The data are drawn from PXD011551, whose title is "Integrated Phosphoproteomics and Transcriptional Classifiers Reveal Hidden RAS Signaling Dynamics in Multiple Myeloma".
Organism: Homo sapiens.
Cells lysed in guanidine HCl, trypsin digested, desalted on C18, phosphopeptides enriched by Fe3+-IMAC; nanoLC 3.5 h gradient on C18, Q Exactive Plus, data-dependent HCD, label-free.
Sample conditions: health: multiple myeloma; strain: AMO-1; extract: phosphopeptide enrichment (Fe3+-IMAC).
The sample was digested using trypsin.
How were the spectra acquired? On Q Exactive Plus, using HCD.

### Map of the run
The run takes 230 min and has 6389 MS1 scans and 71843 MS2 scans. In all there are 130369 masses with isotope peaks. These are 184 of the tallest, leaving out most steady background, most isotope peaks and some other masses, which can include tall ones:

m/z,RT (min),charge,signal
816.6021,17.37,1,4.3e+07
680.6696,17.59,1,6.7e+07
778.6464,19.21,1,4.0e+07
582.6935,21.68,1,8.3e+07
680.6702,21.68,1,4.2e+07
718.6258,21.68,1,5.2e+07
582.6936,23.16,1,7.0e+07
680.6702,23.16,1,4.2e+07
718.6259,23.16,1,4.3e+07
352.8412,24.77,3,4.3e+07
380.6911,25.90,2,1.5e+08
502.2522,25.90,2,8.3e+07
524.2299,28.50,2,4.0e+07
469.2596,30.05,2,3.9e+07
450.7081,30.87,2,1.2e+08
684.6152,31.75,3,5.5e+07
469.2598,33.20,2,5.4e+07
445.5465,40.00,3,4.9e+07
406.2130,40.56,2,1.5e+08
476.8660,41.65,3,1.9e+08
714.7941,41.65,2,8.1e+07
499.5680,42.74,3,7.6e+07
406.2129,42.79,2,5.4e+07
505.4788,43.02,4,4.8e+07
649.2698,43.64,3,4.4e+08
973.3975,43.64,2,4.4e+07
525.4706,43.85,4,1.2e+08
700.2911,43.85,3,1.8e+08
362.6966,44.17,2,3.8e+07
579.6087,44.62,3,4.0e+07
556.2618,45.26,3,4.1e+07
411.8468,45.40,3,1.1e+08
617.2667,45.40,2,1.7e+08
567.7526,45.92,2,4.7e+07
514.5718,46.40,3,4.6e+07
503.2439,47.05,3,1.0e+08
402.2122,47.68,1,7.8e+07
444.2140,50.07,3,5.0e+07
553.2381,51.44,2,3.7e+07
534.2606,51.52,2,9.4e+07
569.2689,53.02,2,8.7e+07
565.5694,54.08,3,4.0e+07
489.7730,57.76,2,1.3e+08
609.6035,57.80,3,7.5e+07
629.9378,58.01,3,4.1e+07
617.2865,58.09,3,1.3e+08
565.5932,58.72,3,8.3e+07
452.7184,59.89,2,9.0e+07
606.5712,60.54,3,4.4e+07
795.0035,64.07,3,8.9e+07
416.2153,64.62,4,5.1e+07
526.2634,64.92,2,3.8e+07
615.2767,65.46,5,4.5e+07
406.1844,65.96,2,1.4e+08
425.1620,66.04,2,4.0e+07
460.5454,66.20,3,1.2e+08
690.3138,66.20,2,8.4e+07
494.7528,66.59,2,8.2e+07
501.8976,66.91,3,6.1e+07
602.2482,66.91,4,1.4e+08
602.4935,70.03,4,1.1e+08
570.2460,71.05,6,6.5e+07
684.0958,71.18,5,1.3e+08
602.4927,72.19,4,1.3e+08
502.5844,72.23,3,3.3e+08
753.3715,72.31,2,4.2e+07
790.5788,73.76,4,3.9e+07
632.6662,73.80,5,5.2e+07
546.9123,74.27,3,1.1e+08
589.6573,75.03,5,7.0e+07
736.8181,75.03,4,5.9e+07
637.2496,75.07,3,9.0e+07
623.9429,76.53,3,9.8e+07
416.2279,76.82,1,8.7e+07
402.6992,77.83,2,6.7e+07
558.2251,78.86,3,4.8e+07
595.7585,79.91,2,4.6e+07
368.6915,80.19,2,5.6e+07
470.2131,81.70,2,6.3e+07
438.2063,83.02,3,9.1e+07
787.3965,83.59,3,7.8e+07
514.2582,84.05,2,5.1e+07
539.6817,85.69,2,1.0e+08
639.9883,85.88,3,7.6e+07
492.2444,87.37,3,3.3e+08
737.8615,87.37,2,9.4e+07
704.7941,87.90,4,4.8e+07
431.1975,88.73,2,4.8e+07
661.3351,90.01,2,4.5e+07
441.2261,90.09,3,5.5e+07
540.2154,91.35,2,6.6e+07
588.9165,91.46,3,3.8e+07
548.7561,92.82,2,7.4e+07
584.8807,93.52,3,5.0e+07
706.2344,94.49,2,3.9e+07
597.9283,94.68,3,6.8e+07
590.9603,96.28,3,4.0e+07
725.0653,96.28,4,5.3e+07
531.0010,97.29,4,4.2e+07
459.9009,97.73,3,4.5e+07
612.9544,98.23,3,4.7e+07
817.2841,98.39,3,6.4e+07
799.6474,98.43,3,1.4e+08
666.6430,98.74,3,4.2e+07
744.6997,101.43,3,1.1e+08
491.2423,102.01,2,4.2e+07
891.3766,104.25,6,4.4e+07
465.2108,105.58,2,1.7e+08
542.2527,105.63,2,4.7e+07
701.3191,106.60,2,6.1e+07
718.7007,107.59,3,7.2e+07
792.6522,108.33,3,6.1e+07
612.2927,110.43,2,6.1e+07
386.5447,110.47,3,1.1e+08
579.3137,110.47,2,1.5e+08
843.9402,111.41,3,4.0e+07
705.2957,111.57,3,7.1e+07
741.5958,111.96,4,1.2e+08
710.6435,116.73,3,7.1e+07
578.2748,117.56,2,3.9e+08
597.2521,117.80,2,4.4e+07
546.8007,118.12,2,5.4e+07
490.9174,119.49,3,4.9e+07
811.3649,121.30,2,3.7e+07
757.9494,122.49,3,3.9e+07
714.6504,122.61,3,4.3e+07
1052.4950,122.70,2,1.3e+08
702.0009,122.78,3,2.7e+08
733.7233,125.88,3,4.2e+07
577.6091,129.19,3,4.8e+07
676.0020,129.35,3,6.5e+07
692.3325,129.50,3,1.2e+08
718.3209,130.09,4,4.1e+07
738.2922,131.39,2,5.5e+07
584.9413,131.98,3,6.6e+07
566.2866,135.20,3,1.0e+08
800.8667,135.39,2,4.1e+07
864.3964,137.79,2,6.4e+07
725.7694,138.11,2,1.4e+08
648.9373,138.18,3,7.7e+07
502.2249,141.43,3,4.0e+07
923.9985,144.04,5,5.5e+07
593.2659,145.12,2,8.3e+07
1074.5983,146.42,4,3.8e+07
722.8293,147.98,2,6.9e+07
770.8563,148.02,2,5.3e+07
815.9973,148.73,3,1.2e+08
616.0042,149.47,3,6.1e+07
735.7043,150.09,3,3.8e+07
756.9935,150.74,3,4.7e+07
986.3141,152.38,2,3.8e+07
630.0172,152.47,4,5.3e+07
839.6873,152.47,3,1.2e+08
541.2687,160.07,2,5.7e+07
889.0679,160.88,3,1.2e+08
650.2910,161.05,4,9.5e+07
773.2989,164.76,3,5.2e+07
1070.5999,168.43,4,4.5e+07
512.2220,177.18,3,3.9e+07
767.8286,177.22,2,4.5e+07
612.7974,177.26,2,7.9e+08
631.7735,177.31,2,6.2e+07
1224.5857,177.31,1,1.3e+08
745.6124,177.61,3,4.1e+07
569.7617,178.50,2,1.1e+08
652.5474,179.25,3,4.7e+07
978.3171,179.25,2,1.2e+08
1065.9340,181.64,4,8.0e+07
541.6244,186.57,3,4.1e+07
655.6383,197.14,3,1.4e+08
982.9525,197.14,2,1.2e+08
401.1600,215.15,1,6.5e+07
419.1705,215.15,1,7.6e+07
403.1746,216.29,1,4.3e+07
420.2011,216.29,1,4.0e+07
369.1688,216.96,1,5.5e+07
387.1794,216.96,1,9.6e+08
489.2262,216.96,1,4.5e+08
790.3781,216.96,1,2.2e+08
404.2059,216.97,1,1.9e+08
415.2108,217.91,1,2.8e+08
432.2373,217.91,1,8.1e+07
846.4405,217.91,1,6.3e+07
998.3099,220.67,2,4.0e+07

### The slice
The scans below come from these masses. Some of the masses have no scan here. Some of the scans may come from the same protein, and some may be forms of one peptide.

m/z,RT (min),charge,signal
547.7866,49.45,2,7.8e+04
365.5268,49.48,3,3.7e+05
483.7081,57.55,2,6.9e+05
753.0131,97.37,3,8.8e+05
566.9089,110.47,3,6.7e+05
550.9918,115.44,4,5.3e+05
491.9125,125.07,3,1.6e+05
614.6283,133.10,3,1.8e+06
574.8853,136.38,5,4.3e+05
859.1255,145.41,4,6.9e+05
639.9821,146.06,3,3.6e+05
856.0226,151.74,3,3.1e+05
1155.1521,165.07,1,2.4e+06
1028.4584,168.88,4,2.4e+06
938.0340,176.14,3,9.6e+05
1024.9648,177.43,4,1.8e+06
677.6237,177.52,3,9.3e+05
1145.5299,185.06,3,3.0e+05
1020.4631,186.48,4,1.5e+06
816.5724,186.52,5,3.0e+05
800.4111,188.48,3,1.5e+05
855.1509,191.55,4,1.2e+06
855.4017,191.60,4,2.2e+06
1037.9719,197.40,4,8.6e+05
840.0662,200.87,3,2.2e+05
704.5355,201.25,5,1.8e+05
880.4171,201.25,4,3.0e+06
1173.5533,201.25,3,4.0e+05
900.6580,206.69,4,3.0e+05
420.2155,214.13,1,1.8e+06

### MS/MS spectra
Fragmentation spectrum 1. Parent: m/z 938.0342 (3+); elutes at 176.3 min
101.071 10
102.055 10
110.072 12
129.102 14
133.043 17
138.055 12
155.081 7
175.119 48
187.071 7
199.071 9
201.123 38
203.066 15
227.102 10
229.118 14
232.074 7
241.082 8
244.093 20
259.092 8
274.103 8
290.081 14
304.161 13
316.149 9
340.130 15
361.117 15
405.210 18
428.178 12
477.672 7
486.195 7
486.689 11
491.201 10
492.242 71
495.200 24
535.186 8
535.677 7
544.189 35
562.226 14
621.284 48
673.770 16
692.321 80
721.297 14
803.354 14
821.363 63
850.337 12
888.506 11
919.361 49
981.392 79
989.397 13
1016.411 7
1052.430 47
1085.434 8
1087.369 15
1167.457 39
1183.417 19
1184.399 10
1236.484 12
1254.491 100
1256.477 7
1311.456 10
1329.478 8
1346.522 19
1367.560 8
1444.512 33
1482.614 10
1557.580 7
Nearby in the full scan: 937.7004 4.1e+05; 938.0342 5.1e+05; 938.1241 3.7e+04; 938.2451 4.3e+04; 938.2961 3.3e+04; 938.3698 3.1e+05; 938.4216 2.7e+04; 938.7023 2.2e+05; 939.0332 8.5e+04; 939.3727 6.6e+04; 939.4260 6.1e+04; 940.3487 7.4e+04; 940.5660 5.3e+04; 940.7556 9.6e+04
Fragment assignments: none made
Proposed sequence: no confident match

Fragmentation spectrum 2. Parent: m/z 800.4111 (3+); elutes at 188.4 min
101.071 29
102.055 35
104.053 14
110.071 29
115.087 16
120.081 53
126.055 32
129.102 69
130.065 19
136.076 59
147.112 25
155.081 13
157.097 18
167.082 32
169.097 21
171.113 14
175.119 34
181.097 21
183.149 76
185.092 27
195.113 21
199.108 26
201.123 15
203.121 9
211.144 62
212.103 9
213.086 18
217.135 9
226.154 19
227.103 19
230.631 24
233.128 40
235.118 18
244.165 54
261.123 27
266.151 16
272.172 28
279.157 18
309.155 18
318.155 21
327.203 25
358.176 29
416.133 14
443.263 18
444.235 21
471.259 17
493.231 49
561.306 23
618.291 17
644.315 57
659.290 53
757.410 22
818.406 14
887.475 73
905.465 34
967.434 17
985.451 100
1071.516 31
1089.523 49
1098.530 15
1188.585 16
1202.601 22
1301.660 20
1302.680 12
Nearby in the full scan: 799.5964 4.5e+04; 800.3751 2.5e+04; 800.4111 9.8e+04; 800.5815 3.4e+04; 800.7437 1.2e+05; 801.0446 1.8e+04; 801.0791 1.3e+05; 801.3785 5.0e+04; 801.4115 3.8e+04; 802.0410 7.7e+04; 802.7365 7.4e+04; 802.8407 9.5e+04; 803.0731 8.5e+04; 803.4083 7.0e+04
Fragment assignments: 147.11 y1; 244.17 y2; 659.29 y5; 985.45 y8; 493.23 y8^2; 1098.53 y9; 211.14 b2; 471.26 b4; 818.41 b7; 1089.52 b10; 1202.60 b11; 129.10 y1-18; 226.15 y2-18; 327.20 y3-98; 561.31 y5-98; 887.48 y8-98; 967.43 y8-18; 444.24 y8-98^2; 1071.52 b10-18; 183.15 a2; 443.26 a4; 157.10 internal SP-28; 167.08 internal SP-18; 171.11 internal PT-28; 181.10 internal PT-18; 185.09 internal SP; 195.11 internal PP; 199.11 internal PT; 201.12 internal SL; 233.13 internal PY-28; 235.12 internal PH; 261.12 internal PY; 358.18 internal PPY; 416.13 internal PHT(ph); 618.29 internal PPYPY; 101.07 Imm-Q; 110.07 Imm-H; 136.08 Imm-Y
Proposed sequence: LPPYPYSSPSLVLPTQPHT(ph)PK, 98%
Protein: CREB-regulated transcription coactivator 2 (CRTC2, Q53ET0)

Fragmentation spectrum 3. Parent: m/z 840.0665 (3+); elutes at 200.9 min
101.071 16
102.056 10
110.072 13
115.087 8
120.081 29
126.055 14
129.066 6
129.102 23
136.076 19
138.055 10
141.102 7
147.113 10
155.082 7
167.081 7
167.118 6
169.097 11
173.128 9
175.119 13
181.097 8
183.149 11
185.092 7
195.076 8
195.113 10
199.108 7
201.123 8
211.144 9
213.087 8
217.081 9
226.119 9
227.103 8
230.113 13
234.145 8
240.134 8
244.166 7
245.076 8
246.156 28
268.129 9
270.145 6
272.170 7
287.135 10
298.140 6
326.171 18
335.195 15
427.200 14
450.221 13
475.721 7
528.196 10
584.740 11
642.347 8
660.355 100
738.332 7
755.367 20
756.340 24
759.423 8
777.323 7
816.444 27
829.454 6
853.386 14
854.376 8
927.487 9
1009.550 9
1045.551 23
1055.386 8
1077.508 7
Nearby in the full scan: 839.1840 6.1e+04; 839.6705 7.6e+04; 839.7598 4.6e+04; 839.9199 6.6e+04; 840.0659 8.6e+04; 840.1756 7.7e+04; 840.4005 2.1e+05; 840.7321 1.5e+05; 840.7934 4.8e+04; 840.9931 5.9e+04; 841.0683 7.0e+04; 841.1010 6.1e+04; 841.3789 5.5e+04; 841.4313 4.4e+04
Fragment assignments: 147.11 y1; 234.15 y2; 335.20 y3; 450.22 y4; 660.36 y6; 759.42 y7; 816.44 y8; 1045.55 y10; 129.10 y1-18; 642.35 y6-18; 777.32 b7-98; 1055.39 b9-18; 101.07 a1; 287.14 internal TQG; 326.17 internal PLD; 120.08 Imm-F
Proposed sequence: QFSPTM(ox)S(ph)PTLSSITQGVPLDTSK, 40%; alternatively QFS(ph)PTM(ox)SPTLSSITQGVPLDTSK, 40%; alternatively QFSPT(ph)M(ox)SPTLSSITQGVPLDTSK, 5%; alternatively other, 15%
Localization is not certain.
Protein: CREB-regulated transcription coactivator 2 (CRTC2, Q53ET0)

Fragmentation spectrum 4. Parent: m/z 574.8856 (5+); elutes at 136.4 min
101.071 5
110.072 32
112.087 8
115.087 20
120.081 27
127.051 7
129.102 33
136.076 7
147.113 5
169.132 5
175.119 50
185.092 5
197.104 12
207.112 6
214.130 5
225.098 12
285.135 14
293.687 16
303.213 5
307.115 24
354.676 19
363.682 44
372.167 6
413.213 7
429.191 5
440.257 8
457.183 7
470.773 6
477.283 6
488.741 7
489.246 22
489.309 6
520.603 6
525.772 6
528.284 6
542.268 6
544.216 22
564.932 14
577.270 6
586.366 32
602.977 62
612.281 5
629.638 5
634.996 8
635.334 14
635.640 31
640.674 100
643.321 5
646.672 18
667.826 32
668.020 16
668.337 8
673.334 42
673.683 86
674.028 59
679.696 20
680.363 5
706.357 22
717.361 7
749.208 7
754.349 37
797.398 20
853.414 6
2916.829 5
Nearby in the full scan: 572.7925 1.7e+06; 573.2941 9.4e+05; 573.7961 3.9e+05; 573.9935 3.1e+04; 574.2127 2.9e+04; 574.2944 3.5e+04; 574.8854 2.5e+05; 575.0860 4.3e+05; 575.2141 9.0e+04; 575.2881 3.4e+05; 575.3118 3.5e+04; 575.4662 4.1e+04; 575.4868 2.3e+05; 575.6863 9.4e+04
Fragment assignments: 175.12 y1; 303.21 y2; 489.31 y4; 586.37 y5; 293.69 y5^2; 577.27 y9^2; 635.64 y16^3; 673.33 y17^3; 706.36 y18^3; 457.18 b4; 544.22 b5; 754.35 b7; 853.41 b8; 470.77 y8-98^2; 528.28 y9-98^2; 643.32 y11-98^2; 797.40 y14-98^2; 429.19 a4; 372.17 internal FHS; 110.07 Imm-H; 112.09 Imm-R-17; 120.08 Imm-F
Proposed sequence: GDFHSPIVLGRPPNTEDRES(ph)PSVKR, 99%
Protein: Myocyte-specific enhancer factor 2A (MEF2A, Q02078)

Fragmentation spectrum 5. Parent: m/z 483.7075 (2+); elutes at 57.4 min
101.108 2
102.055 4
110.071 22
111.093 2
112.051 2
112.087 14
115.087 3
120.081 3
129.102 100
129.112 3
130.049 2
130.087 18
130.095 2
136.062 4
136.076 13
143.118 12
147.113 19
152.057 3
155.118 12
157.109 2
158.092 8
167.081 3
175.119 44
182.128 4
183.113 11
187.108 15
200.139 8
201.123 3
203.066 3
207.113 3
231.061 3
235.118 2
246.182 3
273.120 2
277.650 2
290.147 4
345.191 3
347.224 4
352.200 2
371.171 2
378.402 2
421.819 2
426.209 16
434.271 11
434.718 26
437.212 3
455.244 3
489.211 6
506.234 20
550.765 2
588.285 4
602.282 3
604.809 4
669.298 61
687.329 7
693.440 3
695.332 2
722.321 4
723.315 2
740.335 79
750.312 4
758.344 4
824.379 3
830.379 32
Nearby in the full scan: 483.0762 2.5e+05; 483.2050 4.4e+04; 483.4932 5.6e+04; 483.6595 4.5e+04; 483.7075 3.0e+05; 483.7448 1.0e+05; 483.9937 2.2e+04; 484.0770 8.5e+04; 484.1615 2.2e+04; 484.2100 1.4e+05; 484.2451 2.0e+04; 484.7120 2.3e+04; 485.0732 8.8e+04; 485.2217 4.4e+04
Fragment assignments: 175.12 y1; 290.15 y2; 437.21 y3; 200.14 b2; 157.11 y1-18; 158.09 y1-17; 273.12 y2-17; 506.23 y4-98; 669.30 y5-98; 740.34 y6-98; 182.13 b2-18; 183.11 b2-17; 345.19 b3-18; 101.11 a1; 434.72 p-98^2; 112.09 Imm-R-17; 120.08 Imm-F; 136.08 Imm-Y
Proposed sequence: KAYS(ph)FDR, 98%
Protein: Puratrophin-1 (PLEKHG4, Q58EX7)

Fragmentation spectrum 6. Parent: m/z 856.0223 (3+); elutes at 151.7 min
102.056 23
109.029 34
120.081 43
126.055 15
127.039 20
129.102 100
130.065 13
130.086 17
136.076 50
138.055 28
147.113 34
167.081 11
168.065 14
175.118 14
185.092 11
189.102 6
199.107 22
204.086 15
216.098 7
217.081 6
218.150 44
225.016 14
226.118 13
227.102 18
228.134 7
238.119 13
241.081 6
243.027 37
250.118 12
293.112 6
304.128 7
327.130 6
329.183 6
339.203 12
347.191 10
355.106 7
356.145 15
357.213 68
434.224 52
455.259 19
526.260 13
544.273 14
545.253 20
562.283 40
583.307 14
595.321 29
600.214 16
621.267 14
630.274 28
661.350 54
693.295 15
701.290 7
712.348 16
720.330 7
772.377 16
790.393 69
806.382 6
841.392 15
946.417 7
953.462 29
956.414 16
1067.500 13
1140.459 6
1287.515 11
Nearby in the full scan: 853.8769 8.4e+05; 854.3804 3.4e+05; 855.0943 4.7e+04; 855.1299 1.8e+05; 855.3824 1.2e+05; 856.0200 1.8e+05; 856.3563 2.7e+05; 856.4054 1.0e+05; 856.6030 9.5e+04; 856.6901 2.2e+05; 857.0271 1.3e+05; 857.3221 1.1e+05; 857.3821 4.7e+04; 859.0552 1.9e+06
Fragment assignments: 147.11 y1; 218.15 y2; 347.19 y3; 434.22 y4; 562.28 y5; 661.35 y6; 790.39 y7; 953.46 y8; 1067.50 y9; 357.21 b3; 583.31 b5; 712.35 b6; 841.39 b7; 956.41 b8; 129.10 y1-18; 130.09 y1-17; 329.18 y3-18; 544.27 y5-18; 545.25 y5-17; 772.38 y7-18; 339.20 b3-18; 1140.46 b10-98; 701.29 b12-98^2; 199.11 internal PE-28; 216.10 internal QS; 217.08 internal SE; 227.10 internal PE; 228.13 internal VQ; 293.11 internal YE; 356.15 internal PEE; 600.21 internal PEEED; 102.06 Imm-E; 120.08 Imm-F; 136.08 Imm-Y
Proposed sequence: KLDPEEEDDS(ph)FNNYEVQSEAK, 99%
Protein: Calcineurin-binding protein cabin-1 (CABIN1, Q9Y6J0)

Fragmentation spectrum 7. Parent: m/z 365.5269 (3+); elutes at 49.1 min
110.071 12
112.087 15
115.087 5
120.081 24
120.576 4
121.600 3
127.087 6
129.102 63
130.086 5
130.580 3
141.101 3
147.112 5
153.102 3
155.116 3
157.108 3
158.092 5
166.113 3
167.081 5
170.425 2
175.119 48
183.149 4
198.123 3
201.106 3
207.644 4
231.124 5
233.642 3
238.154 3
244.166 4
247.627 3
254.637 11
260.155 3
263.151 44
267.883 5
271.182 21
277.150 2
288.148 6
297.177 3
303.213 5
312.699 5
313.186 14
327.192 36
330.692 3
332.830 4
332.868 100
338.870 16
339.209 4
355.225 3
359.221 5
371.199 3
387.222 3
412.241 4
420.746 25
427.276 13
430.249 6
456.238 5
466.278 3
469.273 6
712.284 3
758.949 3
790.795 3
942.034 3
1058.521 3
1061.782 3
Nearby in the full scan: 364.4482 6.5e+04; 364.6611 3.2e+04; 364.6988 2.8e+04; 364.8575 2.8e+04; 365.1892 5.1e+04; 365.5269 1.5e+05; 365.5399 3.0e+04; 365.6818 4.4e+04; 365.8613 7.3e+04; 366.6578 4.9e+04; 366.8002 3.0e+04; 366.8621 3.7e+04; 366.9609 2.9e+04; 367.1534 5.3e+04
Fragment assignments: 175.12 y1; 166.11 y2^2; 271.18 y4^2; 288.15 b2; 387.22 b3; 157.11 y1-18; 158.09 y1-17; 427.28 y3-17; 355.23 y6-98^2; 420.75 y7-98^2; 456.24 b4-98; 277.15 b5-98^2; 260.16 a2; 359.22 a3; 332.87 p-98^3; 112.09 Imm-R-17
Proposed sequence: RMVS(ph)PLRR, 99%
Protein: CREB-regulated transcription coactivator 2 (CRTC2, Q53ET0)

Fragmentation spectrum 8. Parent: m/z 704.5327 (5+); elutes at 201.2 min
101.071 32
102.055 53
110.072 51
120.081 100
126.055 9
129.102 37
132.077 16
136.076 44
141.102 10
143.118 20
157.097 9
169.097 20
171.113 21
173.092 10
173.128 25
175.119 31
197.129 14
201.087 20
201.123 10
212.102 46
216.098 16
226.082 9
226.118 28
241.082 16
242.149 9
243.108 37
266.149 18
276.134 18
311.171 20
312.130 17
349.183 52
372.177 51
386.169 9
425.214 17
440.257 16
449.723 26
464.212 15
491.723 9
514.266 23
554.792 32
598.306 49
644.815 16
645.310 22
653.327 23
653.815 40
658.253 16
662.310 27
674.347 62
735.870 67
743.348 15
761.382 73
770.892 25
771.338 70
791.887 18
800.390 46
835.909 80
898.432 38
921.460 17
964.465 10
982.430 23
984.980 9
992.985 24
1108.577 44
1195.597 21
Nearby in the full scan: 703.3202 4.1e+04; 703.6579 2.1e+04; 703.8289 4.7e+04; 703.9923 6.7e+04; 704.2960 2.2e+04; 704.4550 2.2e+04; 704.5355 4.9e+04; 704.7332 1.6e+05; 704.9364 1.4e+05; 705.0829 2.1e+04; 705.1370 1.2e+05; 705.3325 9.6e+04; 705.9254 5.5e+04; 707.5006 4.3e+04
Fragment assignments: 175.12 y1; 349.18 y3; 464.21 y4; 674.35 y6; 761.38 y7; 898.43 y8; 449.72 y8^2; 1108.58 y10; 554.79 y10^2; 1195.60 y11; 598.31 y11^2; 735.87 y13^2; 800.39 y14^2; 835.91 y15^2; 964.47 y18^2; 992.99 y19^2; 312.13 b3; 653.33 y12-18^2; 653.82 y12-17^2; 791.89 y14-17^2; 658.25 b7-98; 771.34 b8-98; 386.17 b8-98^2; 982.43 b10-98; 491.72 b10-98^2; 662.31 b13-98^2; 143.12 internal IG-28; 171.11 internal IG; 173.09 internal AE-28; 201.09 internal AE; 212.10 internal PN; 216.10 internal QS; 242.15 internal QI; 243.11 internal NQ; 276.13 internal FQ; 311.17 internal PNV; 425.21 internal PNVN; 101.07 Imm-Q; 102.06 Imm-E; 110.07 Imm-H; 120.08 Imm-F; 136.08 Imm-Y
Proposed sequence: SSHYGGS(ph)LPNVNQIGSGLAEFQSPLHSPLDSSR, 85%; alternatively S(ph)SHYGGSLPNVNQIGSGLAEFQSPLHSPLDSSR, 5%; alternatively SS(ph)HYGGSLPNVNQIGSGLAEFQSPLHSPLDSSR, 5%
Localization is not certain.
Protein: CREB-regulated transcription coactivator 2 (CRTC2, Q53ET0)

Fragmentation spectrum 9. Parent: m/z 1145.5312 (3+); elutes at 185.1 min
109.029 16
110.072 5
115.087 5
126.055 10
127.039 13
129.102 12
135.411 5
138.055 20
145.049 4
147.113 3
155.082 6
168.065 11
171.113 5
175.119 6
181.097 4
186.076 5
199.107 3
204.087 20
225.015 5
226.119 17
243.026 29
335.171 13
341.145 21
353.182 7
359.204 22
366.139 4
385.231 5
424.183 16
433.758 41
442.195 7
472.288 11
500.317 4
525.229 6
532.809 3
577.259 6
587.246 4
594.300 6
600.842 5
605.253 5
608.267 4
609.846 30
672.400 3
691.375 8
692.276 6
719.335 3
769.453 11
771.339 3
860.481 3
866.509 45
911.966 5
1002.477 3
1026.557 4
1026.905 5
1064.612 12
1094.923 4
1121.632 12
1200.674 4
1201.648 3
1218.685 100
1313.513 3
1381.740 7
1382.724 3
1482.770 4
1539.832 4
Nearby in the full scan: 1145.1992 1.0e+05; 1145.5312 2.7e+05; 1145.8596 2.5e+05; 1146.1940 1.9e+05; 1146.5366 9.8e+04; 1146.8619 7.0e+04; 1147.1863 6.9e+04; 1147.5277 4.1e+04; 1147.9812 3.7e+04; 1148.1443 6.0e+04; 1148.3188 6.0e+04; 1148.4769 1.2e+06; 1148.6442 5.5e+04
Fragment assignments: 175.12 y1; 359.20 y3; 472.29 y4; 672.40 y6; 769.45 y7; 385.23 y7^2; 866.51 y8; 433.76 y8^2; 1064.61 y10; 532.81 y10^2; 1121.63 y11; 1218.69 y12; 609.85 y12^2; 1381.74 y13; 691.38 y13^2; 911.97 y17^2; 1313.51 b12; 1026.91 b19^2; 1200.67 y12-18; 1201.65 y12-17; 600.84 y12-18^2; 608.27 b12-98^2; 155.08 internal PG; 171.11 internal PT-28; 181.10 internal PT-18; 199.11 internal PT; 226.12 internal PQ; 341.15 internal PQD; 353.18 internal PGPT; 442.20 internal PQDT; 525.23 internal PSPQD; 605.25 internal PQDTY; 110.07 Imm-H
Proposed sequence: TSSDS(ph)ALHTSVM(ox)NPSPQDTYPGPTPPSILPSR as its M+1 isotope, 20%; alternatively TSS(ph)DSALHTSVM(ox)NPSPQDTYPGPTPPSILPSR as its M+1 isotope, 20%; alternatively T(ph)SSDSALHTSVM(ox)NPSPQDTYPGPTPPSILPSR as its M+1 isotope, 15%; alternatively TS(ph)SDSALHTSVM(ox)NPSPQDTYPGPTPPSILPSR as its M+1 isotope, 15%; alternatively other, 30%
Localization is not certain.
Protein: CREB-regulated transcription coactivator 2 (CRTC2, Q53ET0), if the peptide is right

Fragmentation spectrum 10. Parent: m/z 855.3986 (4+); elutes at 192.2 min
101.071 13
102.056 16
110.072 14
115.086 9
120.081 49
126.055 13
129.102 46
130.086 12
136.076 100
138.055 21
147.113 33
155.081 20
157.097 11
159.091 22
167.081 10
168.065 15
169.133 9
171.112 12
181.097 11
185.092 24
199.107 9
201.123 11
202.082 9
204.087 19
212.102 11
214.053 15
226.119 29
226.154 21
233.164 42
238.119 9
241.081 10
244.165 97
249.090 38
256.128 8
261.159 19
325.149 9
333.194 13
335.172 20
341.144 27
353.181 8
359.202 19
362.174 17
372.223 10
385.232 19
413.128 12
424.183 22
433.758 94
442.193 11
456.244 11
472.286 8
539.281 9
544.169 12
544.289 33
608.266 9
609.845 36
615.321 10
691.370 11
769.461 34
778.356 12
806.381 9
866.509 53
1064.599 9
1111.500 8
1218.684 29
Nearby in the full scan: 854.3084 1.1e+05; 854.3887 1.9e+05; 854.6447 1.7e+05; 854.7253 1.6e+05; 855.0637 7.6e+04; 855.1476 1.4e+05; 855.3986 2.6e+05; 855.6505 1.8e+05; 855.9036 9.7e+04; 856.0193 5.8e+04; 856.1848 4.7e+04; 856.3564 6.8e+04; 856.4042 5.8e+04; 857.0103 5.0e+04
Fragment assignments: 359.20 y3; 472.29 y4; 769.46 y7; 385.23 y7^2; 866.51 y8; 433.76 y8^2; 1064.60 y10; 1218.68 y12; 609.85 y12^2; 691.37 y13^2; 238.12 internal GPT-18; 256.13 internal GPT; 341.14 internal PQD; 353.18 internal PGPT; 442.19 internal PQDT; 101.07 Imm-Q; 110.07 Imm-H; 136.08 Imm-Y
Proposed sequence: TS(ph)SDSALHTSVMNPSPQDTYPGPTPPSILPSR as its M+1 isotope, 10%; alternatively TSS(ph)DSALHTSVMNPSPQDTYPGPTPPSILPSR as its M+1 isotope, 10%; alternatively TSSDSALHTS(ph)VMNPSPQDTYPGPTPPSILPSR as its M+1 isotope, 10%; alternatively TSSDS(ph)ALHTSVMNPSPQDTYPGPTPPSILPSR as its M+1 isotope, 10%; alternatively other, 60%
Localization is not certain.
Protein: CREB-regulated transcription coactivator 2 (CRTC2, Q53ET0), if the peptide is right

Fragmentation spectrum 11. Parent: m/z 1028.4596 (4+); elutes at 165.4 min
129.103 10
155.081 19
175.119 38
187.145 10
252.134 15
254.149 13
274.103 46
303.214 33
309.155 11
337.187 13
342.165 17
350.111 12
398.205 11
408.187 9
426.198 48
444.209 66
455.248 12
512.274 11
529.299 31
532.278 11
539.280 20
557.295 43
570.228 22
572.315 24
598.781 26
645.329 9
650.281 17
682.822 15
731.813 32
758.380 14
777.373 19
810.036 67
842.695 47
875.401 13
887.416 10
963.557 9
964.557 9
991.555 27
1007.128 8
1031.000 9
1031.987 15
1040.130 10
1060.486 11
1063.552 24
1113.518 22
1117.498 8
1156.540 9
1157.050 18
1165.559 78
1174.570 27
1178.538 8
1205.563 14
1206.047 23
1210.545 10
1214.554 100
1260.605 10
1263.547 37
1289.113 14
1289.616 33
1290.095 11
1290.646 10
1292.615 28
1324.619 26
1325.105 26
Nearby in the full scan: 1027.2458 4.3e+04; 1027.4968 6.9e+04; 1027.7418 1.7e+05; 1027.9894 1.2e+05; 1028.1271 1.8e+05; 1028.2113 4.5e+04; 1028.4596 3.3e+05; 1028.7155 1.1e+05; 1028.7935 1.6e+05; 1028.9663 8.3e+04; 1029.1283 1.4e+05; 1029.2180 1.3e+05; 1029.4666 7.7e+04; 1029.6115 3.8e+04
Fragment assignments: 175.12 y1; 572.32 y5; 758.38 y7; 887.42 y8; 444.21 y8^2; 1113.52 y10; 731.81 y13^2; 645.33 b5; 1325.11 b22^2; 598.78 y11-98^2; 682.82 y13-98^2; 350.11 internal PAT(ph); 398.21 internal PATQ
Proposed sequence: RYVEPPEM(ox)IGPM(ox)RPEQFSDEVEPAT(ph)PEEGEPATQR, 90%
Protein: G antigen 13 (GAGE13, Q4V321) (or a close relative)

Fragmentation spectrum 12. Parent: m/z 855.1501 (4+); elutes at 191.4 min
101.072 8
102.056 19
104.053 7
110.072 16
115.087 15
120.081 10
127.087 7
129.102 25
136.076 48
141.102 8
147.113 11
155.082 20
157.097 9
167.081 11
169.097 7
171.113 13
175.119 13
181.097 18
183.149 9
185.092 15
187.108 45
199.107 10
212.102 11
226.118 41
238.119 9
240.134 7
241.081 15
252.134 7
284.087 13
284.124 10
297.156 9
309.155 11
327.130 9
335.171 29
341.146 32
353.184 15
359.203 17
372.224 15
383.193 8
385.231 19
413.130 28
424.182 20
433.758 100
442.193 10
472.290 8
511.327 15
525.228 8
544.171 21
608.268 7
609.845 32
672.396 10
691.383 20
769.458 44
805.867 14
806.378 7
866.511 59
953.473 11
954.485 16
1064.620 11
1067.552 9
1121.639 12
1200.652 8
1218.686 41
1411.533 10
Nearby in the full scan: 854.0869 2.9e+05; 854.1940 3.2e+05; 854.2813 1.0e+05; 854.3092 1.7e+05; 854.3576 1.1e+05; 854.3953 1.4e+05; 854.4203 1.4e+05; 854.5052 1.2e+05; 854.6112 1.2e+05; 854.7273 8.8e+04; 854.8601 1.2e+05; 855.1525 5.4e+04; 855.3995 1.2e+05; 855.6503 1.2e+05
Fragment assignments: 175.12 y1; 359.20 y3; 472.29 y4; 672.40 y6; 769.46 y7; 385.23 y7^2; 866.51 y8; 433.76 y8^2; 1064.62 y10; 1121.64 y11; 1218.69 y12; 609.85 y12^2; 691.38 y13^2; 127.09 internal PG-28; 155.08 internal PG; 157.10 internal PS-28; 167.08 internal PS-18; 169.10 internal SV-18; 171.11 internal PT-28; 181.10 internal PT-18; 185.09 internal PS; 187.11 internal SV; 199.11 internal PT; 212.10 internal NP; 226.12 internal PQ; 252.13 internal PGP; 341.15 internal PQD; 353.18 internal PGPT; 383.19 internal TPPS; 442.19 internal PQDT; 525.23 internal PSPQD; 101.07 Imm-Q; 104.05 Imm-M; 110.07 Imm-H; 136.08 Imm-Y
Proposed sequence: TS(ph)SDSALHTSVMNPSPQDTYPGPTPPSILPSR, 20%; alternatively TSS(ph)DSALHTSVMNPSPQDTYPGPTPPSILPSR, 15%; alternatively TSSDS(ph)ALHTSVMNPSPQDTYPGPTPPSILPSR, 15%; alternatively TSSDSALHTS(ph)VMNPSPQDTYPGPTPPSILPSR, 15%; alternatively other, 35%
Localization is not certain.
Protein: CREB-regulated transcription coactivator 2 (CRTC2, Q53ET0), if the peptide is right

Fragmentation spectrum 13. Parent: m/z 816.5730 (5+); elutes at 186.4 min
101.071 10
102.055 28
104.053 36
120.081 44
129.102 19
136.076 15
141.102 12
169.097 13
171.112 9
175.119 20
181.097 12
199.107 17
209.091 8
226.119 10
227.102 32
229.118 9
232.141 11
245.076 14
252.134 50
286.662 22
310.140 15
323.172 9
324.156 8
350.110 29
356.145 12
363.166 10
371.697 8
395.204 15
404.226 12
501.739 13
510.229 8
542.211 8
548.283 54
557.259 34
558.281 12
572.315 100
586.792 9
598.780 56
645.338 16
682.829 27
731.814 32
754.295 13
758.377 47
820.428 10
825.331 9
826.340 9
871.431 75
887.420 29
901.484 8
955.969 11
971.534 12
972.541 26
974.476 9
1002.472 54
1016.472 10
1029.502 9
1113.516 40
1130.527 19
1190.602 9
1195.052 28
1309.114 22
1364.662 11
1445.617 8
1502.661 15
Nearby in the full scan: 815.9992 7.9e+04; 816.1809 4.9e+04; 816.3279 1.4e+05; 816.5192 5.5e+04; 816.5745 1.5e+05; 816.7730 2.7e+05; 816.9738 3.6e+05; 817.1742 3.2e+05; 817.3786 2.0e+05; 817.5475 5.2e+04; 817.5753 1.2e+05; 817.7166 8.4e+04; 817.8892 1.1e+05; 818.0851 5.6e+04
Relative to scan 11, the neutral mass is about 31.98 Da lighter. Recurring here: that scan's b5, y1, y5, y7, y8, y10 and y13^2. Moved by the same mass, divided by the ion's charge: scan 11's b22^2 to 1309.11.
Fragment assignments: 175.12 y1; 404.23 y3; 572.32 y5; 286.66 y5^2; 758.38 y7; 887.42 y8; 1016.47 y9; 1113.52 y10; 557.26 y10^2; 731.81 y13^2; 548.28 b4; 645.34 b5; 323.17 b5^2; 371.70 b6^2; 871.43 b7; 1002.47 b8; 501.74 b8^2; 558.28 b9^2; 586.79 b10^2; 955.97 b16^2; 1029.50 b17^2; 1130.53 b19^2; 1195.05 b20^2; 1309.11 b22^2; 598.78 y11-98^2; 682.83 y13-98^2; 974.48 a8; 141.10 internal PA-28; 169.10 internal PA; 171.11 internal IG; 199.11 internal EP-28; 209.09 internal EP-18; 227.10 internal EP; 229.12 internal VE; 245.08 internal DE; 324.16 internal EPP; 350.11 internal PAT(ph); 356.15 internal PEE; 363.17 internal QFS; 542.21 internal PEEGE; 101.07 Imm-Q; 102.06 Imm-E; 104.05 Imm-M; 120.08 Imm-F; 136.08 Imm-Y
Proposed sequence: RYVEPPEMIGPMRPEQFSDEVEPAT(ph)PEEGEPATQR, 99%
Protein: G antigen 13 (GAGE13, Q4V321) (or a close relative)

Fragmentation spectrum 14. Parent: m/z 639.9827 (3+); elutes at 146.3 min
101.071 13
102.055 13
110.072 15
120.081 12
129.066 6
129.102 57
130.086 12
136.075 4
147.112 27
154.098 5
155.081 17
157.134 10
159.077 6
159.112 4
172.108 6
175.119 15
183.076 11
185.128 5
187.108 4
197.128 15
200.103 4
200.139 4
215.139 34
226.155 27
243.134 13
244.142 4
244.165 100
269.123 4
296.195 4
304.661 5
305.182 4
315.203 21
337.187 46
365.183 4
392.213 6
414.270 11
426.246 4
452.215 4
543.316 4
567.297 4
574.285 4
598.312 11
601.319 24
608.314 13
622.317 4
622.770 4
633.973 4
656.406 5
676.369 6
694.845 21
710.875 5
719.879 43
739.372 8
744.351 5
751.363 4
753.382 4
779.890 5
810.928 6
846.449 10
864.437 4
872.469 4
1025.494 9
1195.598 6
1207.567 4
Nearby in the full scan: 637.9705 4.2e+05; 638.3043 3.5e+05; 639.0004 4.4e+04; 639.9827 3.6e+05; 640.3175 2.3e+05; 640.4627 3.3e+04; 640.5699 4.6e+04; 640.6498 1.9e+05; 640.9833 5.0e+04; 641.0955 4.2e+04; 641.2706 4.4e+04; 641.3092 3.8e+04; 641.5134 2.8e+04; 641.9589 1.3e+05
Fragment assignments: 147.11 y1; 244.17 y2; 315.20 y3; 414.27 y4; 543.32 y5; 872.47 y8; 598.31 y11^2; 676.37 y12^2; 719.88 y13^2; 200.10 b2; 129.10 y1-18; 130.09 y1-17; 226.16 y2-18; 710.88 y13-18^2; 810.93 y15-98^2; 846.45 y16-98^2; 183.08 b2-17; 269.12 b3-98; 622.77 b11-18^2; 753.38 b14-98^2; 101.07 a1; 172.11 a2; 633.97 p-18^3; 215.14 internal EL-28; 243.13 internal EL; 244.14 internal SR; 102.06 Imm-E
Proposed sequence: QAS(ph)LSRPPESELEVAPK, 80%; alternatively QASLS(ph)RPPESELEVAPK, 15%
Localization is not certain.
Protein: Transcription factor HIVEP3 (HIVEP3, Q5T1R4)

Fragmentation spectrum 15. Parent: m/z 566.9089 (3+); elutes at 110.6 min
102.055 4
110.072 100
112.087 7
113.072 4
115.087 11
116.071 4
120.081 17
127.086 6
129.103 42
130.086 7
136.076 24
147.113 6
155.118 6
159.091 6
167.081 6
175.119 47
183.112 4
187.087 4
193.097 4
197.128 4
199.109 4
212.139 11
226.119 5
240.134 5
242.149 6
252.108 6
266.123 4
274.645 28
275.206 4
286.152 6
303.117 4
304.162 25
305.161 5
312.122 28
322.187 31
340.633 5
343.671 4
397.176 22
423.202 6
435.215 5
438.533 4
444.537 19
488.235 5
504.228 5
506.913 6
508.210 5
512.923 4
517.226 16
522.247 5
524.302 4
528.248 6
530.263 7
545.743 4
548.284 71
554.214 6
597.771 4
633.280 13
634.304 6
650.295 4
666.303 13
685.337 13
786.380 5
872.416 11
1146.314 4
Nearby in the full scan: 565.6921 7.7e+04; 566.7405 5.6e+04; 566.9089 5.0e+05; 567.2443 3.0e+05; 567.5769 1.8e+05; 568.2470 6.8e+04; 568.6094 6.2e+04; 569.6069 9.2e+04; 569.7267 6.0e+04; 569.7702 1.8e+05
Fragment assignments: 175.12 y1; 322.19 y2; 226.12 y3^2; 548.28 y4; 274.65 y4^2; 685.34 y5; 597.77 y9^2; 666.30 y10^2; 444.54 y10^3; 305.16 y2-17; 634.30 y10-64^2; 252.11 internal HN; 102.06 Imm-E; 110.07 Imm-H; 112.09 Imm-R-17; 120.08 Imm-F
Proposed sequence: SS(ph)IHNFM(ox)THPEFR, 55%; alternatively S(ph)SIHNFM(ox)THPEFR, 45%
Localization is not certain.
Protein: Plasma membrane calcium-transporting ATPase 1 (ATP2B1, P20020)

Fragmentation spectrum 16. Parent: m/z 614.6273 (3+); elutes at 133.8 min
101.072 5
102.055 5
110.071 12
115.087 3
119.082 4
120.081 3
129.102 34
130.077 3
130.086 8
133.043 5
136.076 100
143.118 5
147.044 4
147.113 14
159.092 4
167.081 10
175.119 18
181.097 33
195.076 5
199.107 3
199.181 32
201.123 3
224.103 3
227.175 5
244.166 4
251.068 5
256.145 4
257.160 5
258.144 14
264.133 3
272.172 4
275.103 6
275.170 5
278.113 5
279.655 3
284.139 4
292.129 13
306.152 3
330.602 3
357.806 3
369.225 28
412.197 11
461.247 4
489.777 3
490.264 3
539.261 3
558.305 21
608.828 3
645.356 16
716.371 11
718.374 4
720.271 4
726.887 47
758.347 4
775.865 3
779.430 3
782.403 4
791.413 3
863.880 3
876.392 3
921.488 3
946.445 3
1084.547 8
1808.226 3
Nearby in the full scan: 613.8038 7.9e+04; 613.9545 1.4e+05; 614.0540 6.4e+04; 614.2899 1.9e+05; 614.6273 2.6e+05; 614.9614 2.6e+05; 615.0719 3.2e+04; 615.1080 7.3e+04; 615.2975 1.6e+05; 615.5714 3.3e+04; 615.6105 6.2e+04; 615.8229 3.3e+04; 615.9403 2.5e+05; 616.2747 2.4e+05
Fragment assignments: 147.11 y1; 275.17 y2; 461.25 y3; 558.31 y4; 279.66 y4^2; 716.37 y6; 876.39 y7; 863.88 y14^2; 227.18 b2; 129.10 y1-18; 130.09 y1-17; 257.16 y2-18; 258.14 y2-17; 758.35 y13-98^2; 946.45 b8-18; 199.18 a2; 412.20 internal PWQ; 101.07 Imm-Q; 102.06 Imm-E; 133.04 Imm-C(cam); 159.09 Imm-W
Proposed sequence: LLSRS(ph)PETC(cam)ASPWQK as its M+2 isotope, 75%; alternatively LLS(ph)RSPETC(cam)ASPWQK as its M+2 isotope, 10%; alternatively LLSRSPET(ph)C(cam)ASPWQK as its M+2 isotope, 5%
Localization is not certain.
Protein: Transcription factor HIVEP3 (HIVEP3, Q5T1R4)

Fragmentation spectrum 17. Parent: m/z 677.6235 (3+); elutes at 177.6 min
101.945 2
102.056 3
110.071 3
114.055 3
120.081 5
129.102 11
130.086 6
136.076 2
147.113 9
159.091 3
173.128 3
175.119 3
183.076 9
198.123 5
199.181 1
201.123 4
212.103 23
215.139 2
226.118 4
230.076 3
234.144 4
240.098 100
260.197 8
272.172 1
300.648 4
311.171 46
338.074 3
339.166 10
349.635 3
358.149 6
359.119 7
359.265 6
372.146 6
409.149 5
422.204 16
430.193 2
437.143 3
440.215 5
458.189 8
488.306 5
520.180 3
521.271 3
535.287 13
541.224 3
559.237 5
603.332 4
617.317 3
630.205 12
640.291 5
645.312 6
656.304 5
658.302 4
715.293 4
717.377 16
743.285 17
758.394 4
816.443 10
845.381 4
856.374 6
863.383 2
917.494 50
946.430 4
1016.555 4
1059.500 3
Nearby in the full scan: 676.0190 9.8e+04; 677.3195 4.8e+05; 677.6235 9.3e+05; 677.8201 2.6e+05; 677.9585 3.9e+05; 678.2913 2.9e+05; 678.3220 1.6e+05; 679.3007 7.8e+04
Fragment assignments: 147.11 y1; 234.14 y2; 535.29 y5; 630.21 b6; 743.29 b7; 372.15 b7^2; 856.37 b8; 129.10 y1-18; 130.09 y1-17; 863.38 y9-98; 645.31 b7-98; 758.39 b8-98; 715.29 a7; 110.07 Imm-H; 120.08 Imm-F
Proposed sequence: HGS(ph)GPNIILTGDSS(ph)PGFSK, 60%; alternatively HGS(ph)GPNIILTGDS(ph)SPGFSK, 15%; alternatively HGS(ph)GPNIILT(ph)GDSSPGFSK, 10%
Localization is not certain.
Protein: CREB-regulated transcription coactivator 2 (CRTC2, Q53ET0)

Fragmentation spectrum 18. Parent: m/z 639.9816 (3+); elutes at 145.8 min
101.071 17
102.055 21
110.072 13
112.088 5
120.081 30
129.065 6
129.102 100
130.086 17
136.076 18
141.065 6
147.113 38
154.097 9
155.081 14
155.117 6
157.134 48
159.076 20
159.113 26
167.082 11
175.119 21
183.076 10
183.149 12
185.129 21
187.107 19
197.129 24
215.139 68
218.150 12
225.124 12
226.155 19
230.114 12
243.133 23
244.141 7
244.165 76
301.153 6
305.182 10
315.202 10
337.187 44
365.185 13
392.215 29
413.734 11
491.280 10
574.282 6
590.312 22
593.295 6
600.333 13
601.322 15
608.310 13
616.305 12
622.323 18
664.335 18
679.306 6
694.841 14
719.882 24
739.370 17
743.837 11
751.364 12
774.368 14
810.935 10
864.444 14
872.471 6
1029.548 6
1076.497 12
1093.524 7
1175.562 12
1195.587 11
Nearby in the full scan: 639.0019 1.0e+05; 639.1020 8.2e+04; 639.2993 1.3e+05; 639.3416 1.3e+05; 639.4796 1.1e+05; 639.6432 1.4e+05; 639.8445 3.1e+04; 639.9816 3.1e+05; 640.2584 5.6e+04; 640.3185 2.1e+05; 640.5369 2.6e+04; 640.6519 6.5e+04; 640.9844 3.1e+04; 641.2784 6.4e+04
Fragment assignments: 147.11 y1; 244.17 y2; 315.20 y3; 872.47 y8; 719.88 y13^2; 129.10 y1-18; 130.09 y1-17; 226.16 y2-18; 810.94 y15-98^2; 183.08 b2-17; 679.31 b12-18^2; 743.84 b13-18^2; 101.07 a1; 102.06 Imm-E; 112.09 Imm-R-17
Proposed sequence: QAS(ph)LSRPPESELEVAPK, 85%; alternatively other, 15%
Protein: Transcription factor HIVEP3 (HIVEP3, Q5T1R4)

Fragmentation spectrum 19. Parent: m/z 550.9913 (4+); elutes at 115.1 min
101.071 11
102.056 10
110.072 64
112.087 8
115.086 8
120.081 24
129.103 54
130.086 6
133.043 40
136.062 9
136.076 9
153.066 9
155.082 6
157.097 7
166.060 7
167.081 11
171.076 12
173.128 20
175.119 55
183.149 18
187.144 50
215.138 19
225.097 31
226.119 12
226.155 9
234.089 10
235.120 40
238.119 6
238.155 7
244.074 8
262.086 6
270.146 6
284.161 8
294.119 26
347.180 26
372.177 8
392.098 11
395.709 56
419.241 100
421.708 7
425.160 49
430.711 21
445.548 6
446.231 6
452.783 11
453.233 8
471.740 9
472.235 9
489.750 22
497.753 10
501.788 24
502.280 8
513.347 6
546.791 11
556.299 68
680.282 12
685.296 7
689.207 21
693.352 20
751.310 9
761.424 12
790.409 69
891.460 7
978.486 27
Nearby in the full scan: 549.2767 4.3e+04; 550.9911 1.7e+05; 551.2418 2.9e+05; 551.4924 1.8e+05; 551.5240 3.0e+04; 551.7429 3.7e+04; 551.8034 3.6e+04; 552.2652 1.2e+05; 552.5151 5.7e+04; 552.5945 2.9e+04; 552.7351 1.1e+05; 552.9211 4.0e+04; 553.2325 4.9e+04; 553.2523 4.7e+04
Fragment assignments: 175.12 y1; 419.24 y3; 556.30 y4; 693.35 y5; 347.18 y5^2; 790.41 y6; 395.71 y6^2; 891.46 y7; 446.23 y7^2; 978.49 y8; 489.75 y8^2; 225.10 b2; 392.10 b3; 425.16 b8^2; 294.12 b3-98; 689.21 b6-18; 680.28 b7-98; 751.31 b8-98; 187.14 internal TI-28; 215.14 internal TI; 234.09 internal C(cam)T-28; 235.12 internal PH; 244.07 internal C(cam)T-18; 262.09 internal C(cam)T; 372.18 internal PHH; 110.07 Imm-H; 112.09 Imm-R-17; 120.08 Imm-F; 133.04 Imm-C(cam)
Proposed sequence: SHS(ph)MPSAAC(cam)TISTPHHPFR, 75%; alternatively SHSMPSAAC(cam)T(ph)ISTPHHPFR, 15%; alternatively S(ph)HSMPSAAC(cam)TISTPHHPFR, 5%
Localization is not certain.
Protein: Transcription factor HIVEP3 (HIVEP3, Q5T1R4)

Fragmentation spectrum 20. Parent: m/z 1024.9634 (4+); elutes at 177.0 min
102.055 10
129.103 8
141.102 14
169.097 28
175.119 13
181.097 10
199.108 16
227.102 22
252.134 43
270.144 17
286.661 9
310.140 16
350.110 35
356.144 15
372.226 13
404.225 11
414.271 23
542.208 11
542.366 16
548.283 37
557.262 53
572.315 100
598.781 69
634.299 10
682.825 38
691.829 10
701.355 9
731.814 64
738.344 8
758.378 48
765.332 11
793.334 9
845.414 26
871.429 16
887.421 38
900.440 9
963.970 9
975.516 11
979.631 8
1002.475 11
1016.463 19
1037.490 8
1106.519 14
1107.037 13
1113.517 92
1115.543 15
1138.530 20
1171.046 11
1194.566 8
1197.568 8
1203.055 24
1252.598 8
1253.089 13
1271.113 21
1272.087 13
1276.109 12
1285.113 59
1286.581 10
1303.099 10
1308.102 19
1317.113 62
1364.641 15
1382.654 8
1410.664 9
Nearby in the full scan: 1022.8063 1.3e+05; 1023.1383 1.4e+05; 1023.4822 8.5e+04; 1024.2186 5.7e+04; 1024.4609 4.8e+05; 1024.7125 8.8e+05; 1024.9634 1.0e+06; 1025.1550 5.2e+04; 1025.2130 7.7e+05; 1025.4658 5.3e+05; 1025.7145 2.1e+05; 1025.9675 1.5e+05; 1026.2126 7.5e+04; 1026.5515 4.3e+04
Fragment assignments: 175.12 y1; 404.23 y3; 572.32 y5; 286.66 y5^2; 701.36 y6; 758.38 y7; 887.42 y8; 1016.46 y9; 1113.52 y10; 557.26 y10^2; 731.81 y13^2; 548.28 b4; 871.43 b7; 1002.48 b8; 963.97 b16^2; 1037.49 b17^2; 1138.53 b19^2; 1203.06 b20^2; 1317.11 b22^2; 598.78 y11-98^2; 634.30 y12-98^2; 1364.64 y13-98; 682.83 y13-98^2; 1308.10 b22-18^2; 141.10 internal PA-28; 169.10 internal PA; 199.11 internal EP-28; 227.10 internal EP; 252.13 internal PAT-18; 270.14 internal PAT; 350.11 internal PAT(ph); 356.14 internal PEE; 542.21 internal PEEGE; 102.06 Imm-E
Proposed sequence: RYVEPPEMIGPM(ox)RPEQFSDEVEPAT(ph)PEEGEPATQR as its M+2 isotope, 95%
Protein: G antigen 13 (GAGE13, Q4V321) (or a close relative)

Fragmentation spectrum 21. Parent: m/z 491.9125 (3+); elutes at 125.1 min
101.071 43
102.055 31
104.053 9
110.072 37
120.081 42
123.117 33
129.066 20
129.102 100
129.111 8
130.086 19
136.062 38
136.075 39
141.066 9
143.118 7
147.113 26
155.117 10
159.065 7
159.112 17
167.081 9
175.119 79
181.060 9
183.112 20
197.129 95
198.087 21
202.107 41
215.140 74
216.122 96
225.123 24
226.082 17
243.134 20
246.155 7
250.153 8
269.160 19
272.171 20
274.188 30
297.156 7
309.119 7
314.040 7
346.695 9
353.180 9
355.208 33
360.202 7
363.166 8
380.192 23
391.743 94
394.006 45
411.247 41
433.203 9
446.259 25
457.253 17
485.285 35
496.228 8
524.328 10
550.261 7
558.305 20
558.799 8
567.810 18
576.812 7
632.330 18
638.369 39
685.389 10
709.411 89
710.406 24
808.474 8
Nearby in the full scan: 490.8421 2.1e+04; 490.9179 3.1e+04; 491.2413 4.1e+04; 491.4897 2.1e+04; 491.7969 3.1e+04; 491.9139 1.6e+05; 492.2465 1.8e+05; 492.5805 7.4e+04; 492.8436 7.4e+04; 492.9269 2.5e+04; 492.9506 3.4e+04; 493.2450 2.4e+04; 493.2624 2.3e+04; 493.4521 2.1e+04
Fragment assignments: 175.12 y1; 274.19 y2; 411.25 y3; 524.33 y4; 638.37 y5; 709.41 y6; 355.21 y6^2; 808.47 y7; 243.13 b2; 346.70 y6-17^2; 446.26 y8-98^2; 225.12 b2-18; 353.18 b3-18; 102.06 a1; 215.14 a2; 101.07 Imm-Q; 110.07 Imm-H
Proposed sequence: ELQNT(ph)VANLHVR, 99%
Protein: Secretory carrier-associated membrane protein 2 (SCAMP2, O15127)

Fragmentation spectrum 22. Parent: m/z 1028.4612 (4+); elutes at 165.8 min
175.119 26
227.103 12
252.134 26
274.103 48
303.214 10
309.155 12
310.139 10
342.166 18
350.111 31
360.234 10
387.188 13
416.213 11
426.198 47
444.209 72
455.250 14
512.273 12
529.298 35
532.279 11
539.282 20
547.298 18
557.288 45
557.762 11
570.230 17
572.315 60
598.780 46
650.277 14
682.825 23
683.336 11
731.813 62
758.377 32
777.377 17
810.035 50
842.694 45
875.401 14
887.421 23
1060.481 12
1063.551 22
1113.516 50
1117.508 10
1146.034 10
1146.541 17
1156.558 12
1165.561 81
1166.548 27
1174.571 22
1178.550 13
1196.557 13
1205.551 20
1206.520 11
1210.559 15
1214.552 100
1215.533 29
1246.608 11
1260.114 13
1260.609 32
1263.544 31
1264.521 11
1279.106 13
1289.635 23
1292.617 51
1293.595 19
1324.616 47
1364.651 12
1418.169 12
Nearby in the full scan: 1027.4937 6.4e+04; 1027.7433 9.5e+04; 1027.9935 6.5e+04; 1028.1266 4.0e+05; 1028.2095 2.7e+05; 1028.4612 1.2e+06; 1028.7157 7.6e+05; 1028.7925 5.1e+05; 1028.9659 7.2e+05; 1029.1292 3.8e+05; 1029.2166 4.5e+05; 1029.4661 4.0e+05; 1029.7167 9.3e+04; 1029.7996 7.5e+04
The same precursor as scan 11 and at about the same time. Shared peaks include that scan's y1, y5, y7, y8, y10 and y13^2.
Fragment assignments: 175.12 y1; 572.32 y5; 758.38 y7; 887.42 y8; 1113.52 y10; 731.81 y13^2; 1196.56 y11-98; 598.78 y11-98^2; 1364.65 y13-98; 682.83 y13-98^2; 557.76 b9-17^2; 350.11 internal PAT(ph)
Proposed sequence: RYVEPPEM(ox)IGPM(ox)RPEQFSDEVEPAT(ph)PEEGEPATQR, 60%; alternatively other, 40%
Protein: G antigen 13 (GAGE13, Q4V321) (or a close relative), if the peptide is right

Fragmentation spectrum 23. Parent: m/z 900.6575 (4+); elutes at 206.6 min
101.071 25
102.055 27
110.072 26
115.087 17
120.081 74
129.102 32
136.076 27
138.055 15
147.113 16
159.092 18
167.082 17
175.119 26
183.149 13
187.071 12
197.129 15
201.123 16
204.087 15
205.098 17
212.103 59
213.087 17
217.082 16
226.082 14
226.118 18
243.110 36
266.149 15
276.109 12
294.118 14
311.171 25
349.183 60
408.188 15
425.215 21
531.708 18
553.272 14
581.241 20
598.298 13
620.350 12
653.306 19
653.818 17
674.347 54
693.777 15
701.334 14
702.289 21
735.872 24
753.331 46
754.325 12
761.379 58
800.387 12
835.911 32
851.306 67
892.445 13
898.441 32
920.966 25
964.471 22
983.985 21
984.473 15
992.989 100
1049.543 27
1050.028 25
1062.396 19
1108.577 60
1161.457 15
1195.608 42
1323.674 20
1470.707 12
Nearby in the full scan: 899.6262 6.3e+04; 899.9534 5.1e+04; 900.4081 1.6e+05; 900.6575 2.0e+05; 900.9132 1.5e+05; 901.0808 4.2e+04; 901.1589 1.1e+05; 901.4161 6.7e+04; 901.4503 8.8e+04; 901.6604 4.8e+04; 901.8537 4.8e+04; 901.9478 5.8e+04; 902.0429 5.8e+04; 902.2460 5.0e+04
Fragment assignments: 175.12 y1; 349.18 y3; 674.35 y6; 761.38 y7; 898.44 y8; 1108.58 y10; 1195.61 y11; 1323.67 y12; 735.87 y13^2; 800.39 y14^2; 835.91 y15^2; 892.45 y16^2; 920.97 y17^2; 964.47 y18^2; 992.99 y19^2; 1049.54 y20^2; 653.82 y12-17^2; 983.99 y19-18^2; 984.47 y19-17^2; 294.12 b3-98; 851.31 b8-98; 1062.40 b10-98; 531.71 b10-98^2; 581.24 b11-98^2; 702.29 b13-98^2; 212.10 internal PN; 243.11 internal NQ; 311.17 internal PNV; 425.22 internal PNVN; 553.27 internal PNVNQ; 101.07 Imm-Q; 102.06 Imm-E; 110.07 Imm-H; 120.08 Imm-F; 136.08 Imm-Y
Proposed sequence: SS(ph)HYGGS(ph)LPNVNQIGSGLAEFQSPLHSPLDSSR as its M+1 isotope, 45%; alternatively S(ph)SHYGGS(ph)LPNVNQIGSGLAEFQSPLHSPLDSSR as its M+1 isotope, 25%; alternatively SSHY(ph)GGS(ph)LPNVNQIGSGLAEFQSPLHSPLDSSR as its M+1 isotope, 10%; alternatively SS(ph)HY(ph)GGSLPNVNQIGSGLAEFQSPLHSPLDSSR as its M+1 isotope, 5%
Localization is not certain.
Protein: CREB-regulated transcription coactivator 2 (CRTC2, Q53ET0)

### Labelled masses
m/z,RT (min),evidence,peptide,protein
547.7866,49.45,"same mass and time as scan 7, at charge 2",RMVS(ph)PLRR,CRTC2
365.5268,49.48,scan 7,RMVS(ph)PLRR,CRTC2
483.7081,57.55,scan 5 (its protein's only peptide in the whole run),KAYS(ph)FDR,PLEKHG4 (rests on one peptide)
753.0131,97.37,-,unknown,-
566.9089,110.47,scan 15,SS(ph)IHNFM(ox)THPEFR (site uncertain),ATP2B1
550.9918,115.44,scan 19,SHS(ph)MPSAAC(cam)TISTPHHPFR (site uncertain),HIVEP3
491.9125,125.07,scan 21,ELQNT(ph)VANLHVR,SCAMP2
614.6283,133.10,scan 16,LLSRS(ph)PETC(cam)ASPWQK as its M+2 isotope (site uncertain),HIVEP3
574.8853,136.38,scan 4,GDFHSPIVLGRPPNTEDRES(ph)PSVKR,MEF2A
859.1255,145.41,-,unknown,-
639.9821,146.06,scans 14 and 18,QAS(ph)LSRPPESELEVAPK,HIVEP3
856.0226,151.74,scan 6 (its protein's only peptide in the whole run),KLDPEEEDDS(ph)FNNYEVQSEAK,CABIN1 (rests on one peptide)
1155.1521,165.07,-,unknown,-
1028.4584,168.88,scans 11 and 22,RYVEPPEM(ox)IGPM(ox)RPEQFSDEVEPAT(ph)PEEGEPATQR,GAGE13 (or a close relative)
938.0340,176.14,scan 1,unknown,-
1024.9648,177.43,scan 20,RYVEPPEMIGPM(ox)RPEQFSDEVEPAT(ph)PEEGEPATQR as its M+2 isotope,GAGE13 (or a close relative)
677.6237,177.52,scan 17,HGS(ph)GPNIILTGDSS(ph)PGFSK (site uncertain),CRTC2
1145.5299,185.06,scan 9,TSSDS(ph)ALHTSVM(ox)NPSPQDTYPGPTPPSILPSR as its M+1 isotope (only a guess),"CRTC2, if the peptide is right"
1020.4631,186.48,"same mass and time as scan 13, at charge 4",RYVEPPEMIGPMRPEQFSDEVEPAT(ph)PEEGEPATQR,GAGE13 (or a close relative)
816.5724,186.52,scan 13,RYVEPPEMIGPMRPEQFSDEVEPAT(ph)PEEGEPATQR,GAGE13 (or a close relative)
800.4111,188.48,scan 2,LPPYPYSSPSLVLPTQPHT(ph)PK,CRTC2
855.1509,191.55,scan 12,TS(ph)SDSALHTSVMNPSPQDTYPGPTPPSILPSR (only a guess),"CRTC2, if the peptide is right"
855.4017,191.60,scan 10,TS(ph)SDSALHTSVMNPSPQDTYPGPTPPSILPSR as its M+1 isotope (only a guess),"CRTC2, if the peptide is right"
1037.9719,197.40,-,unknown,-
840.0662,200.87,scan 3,QFSPTM(ox)S(ph)PTLSSITQGVPLDTSK (site uncertain),CRTC2
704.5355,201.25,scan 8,SSHYGGS(ph)LPNVNQIGSGLAEFQSPLHSPLDSSR (site uncertain),CRTC2
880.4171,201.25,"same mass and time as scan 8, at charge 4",SSHYGGS(ph)LPNVNQIGSGLAEFQSPLHSPLDSSR (site uncertain),CRTC2
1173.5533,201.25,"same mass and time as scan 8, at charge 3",SSHYGGS(ph)LPNVNQIGSGLAEFQSPLHSPLDSSR (site uncertain),CRTC2
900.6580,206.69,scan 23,SS(ph)HYGGS(ph)LPNVNQIGSGLAEFQSPLHSPLDSSR as its M+1 isotope (site uncertain),CRTC2
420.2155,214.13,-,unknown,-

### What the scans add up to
- Scans 2, 3, 7, 8, 17 and 23: 5 peptides of CREB-regulated transcription coactivator 2 (CRTC2, Q53ET0). These scans cover residues 64-96, 113-120, 454-476, 483-503 and 611-629 of its 693 residues. Scans 9, 10 and 12 may belong here too.
- Scans 14, 16, 18 and 19: 3 peptides of Transcription factor HIVEP3 (HIVEP3, Q5T1R4). These scans cover residues 540-558, 1048-1064 and 2123-2137 of its 2406 residues.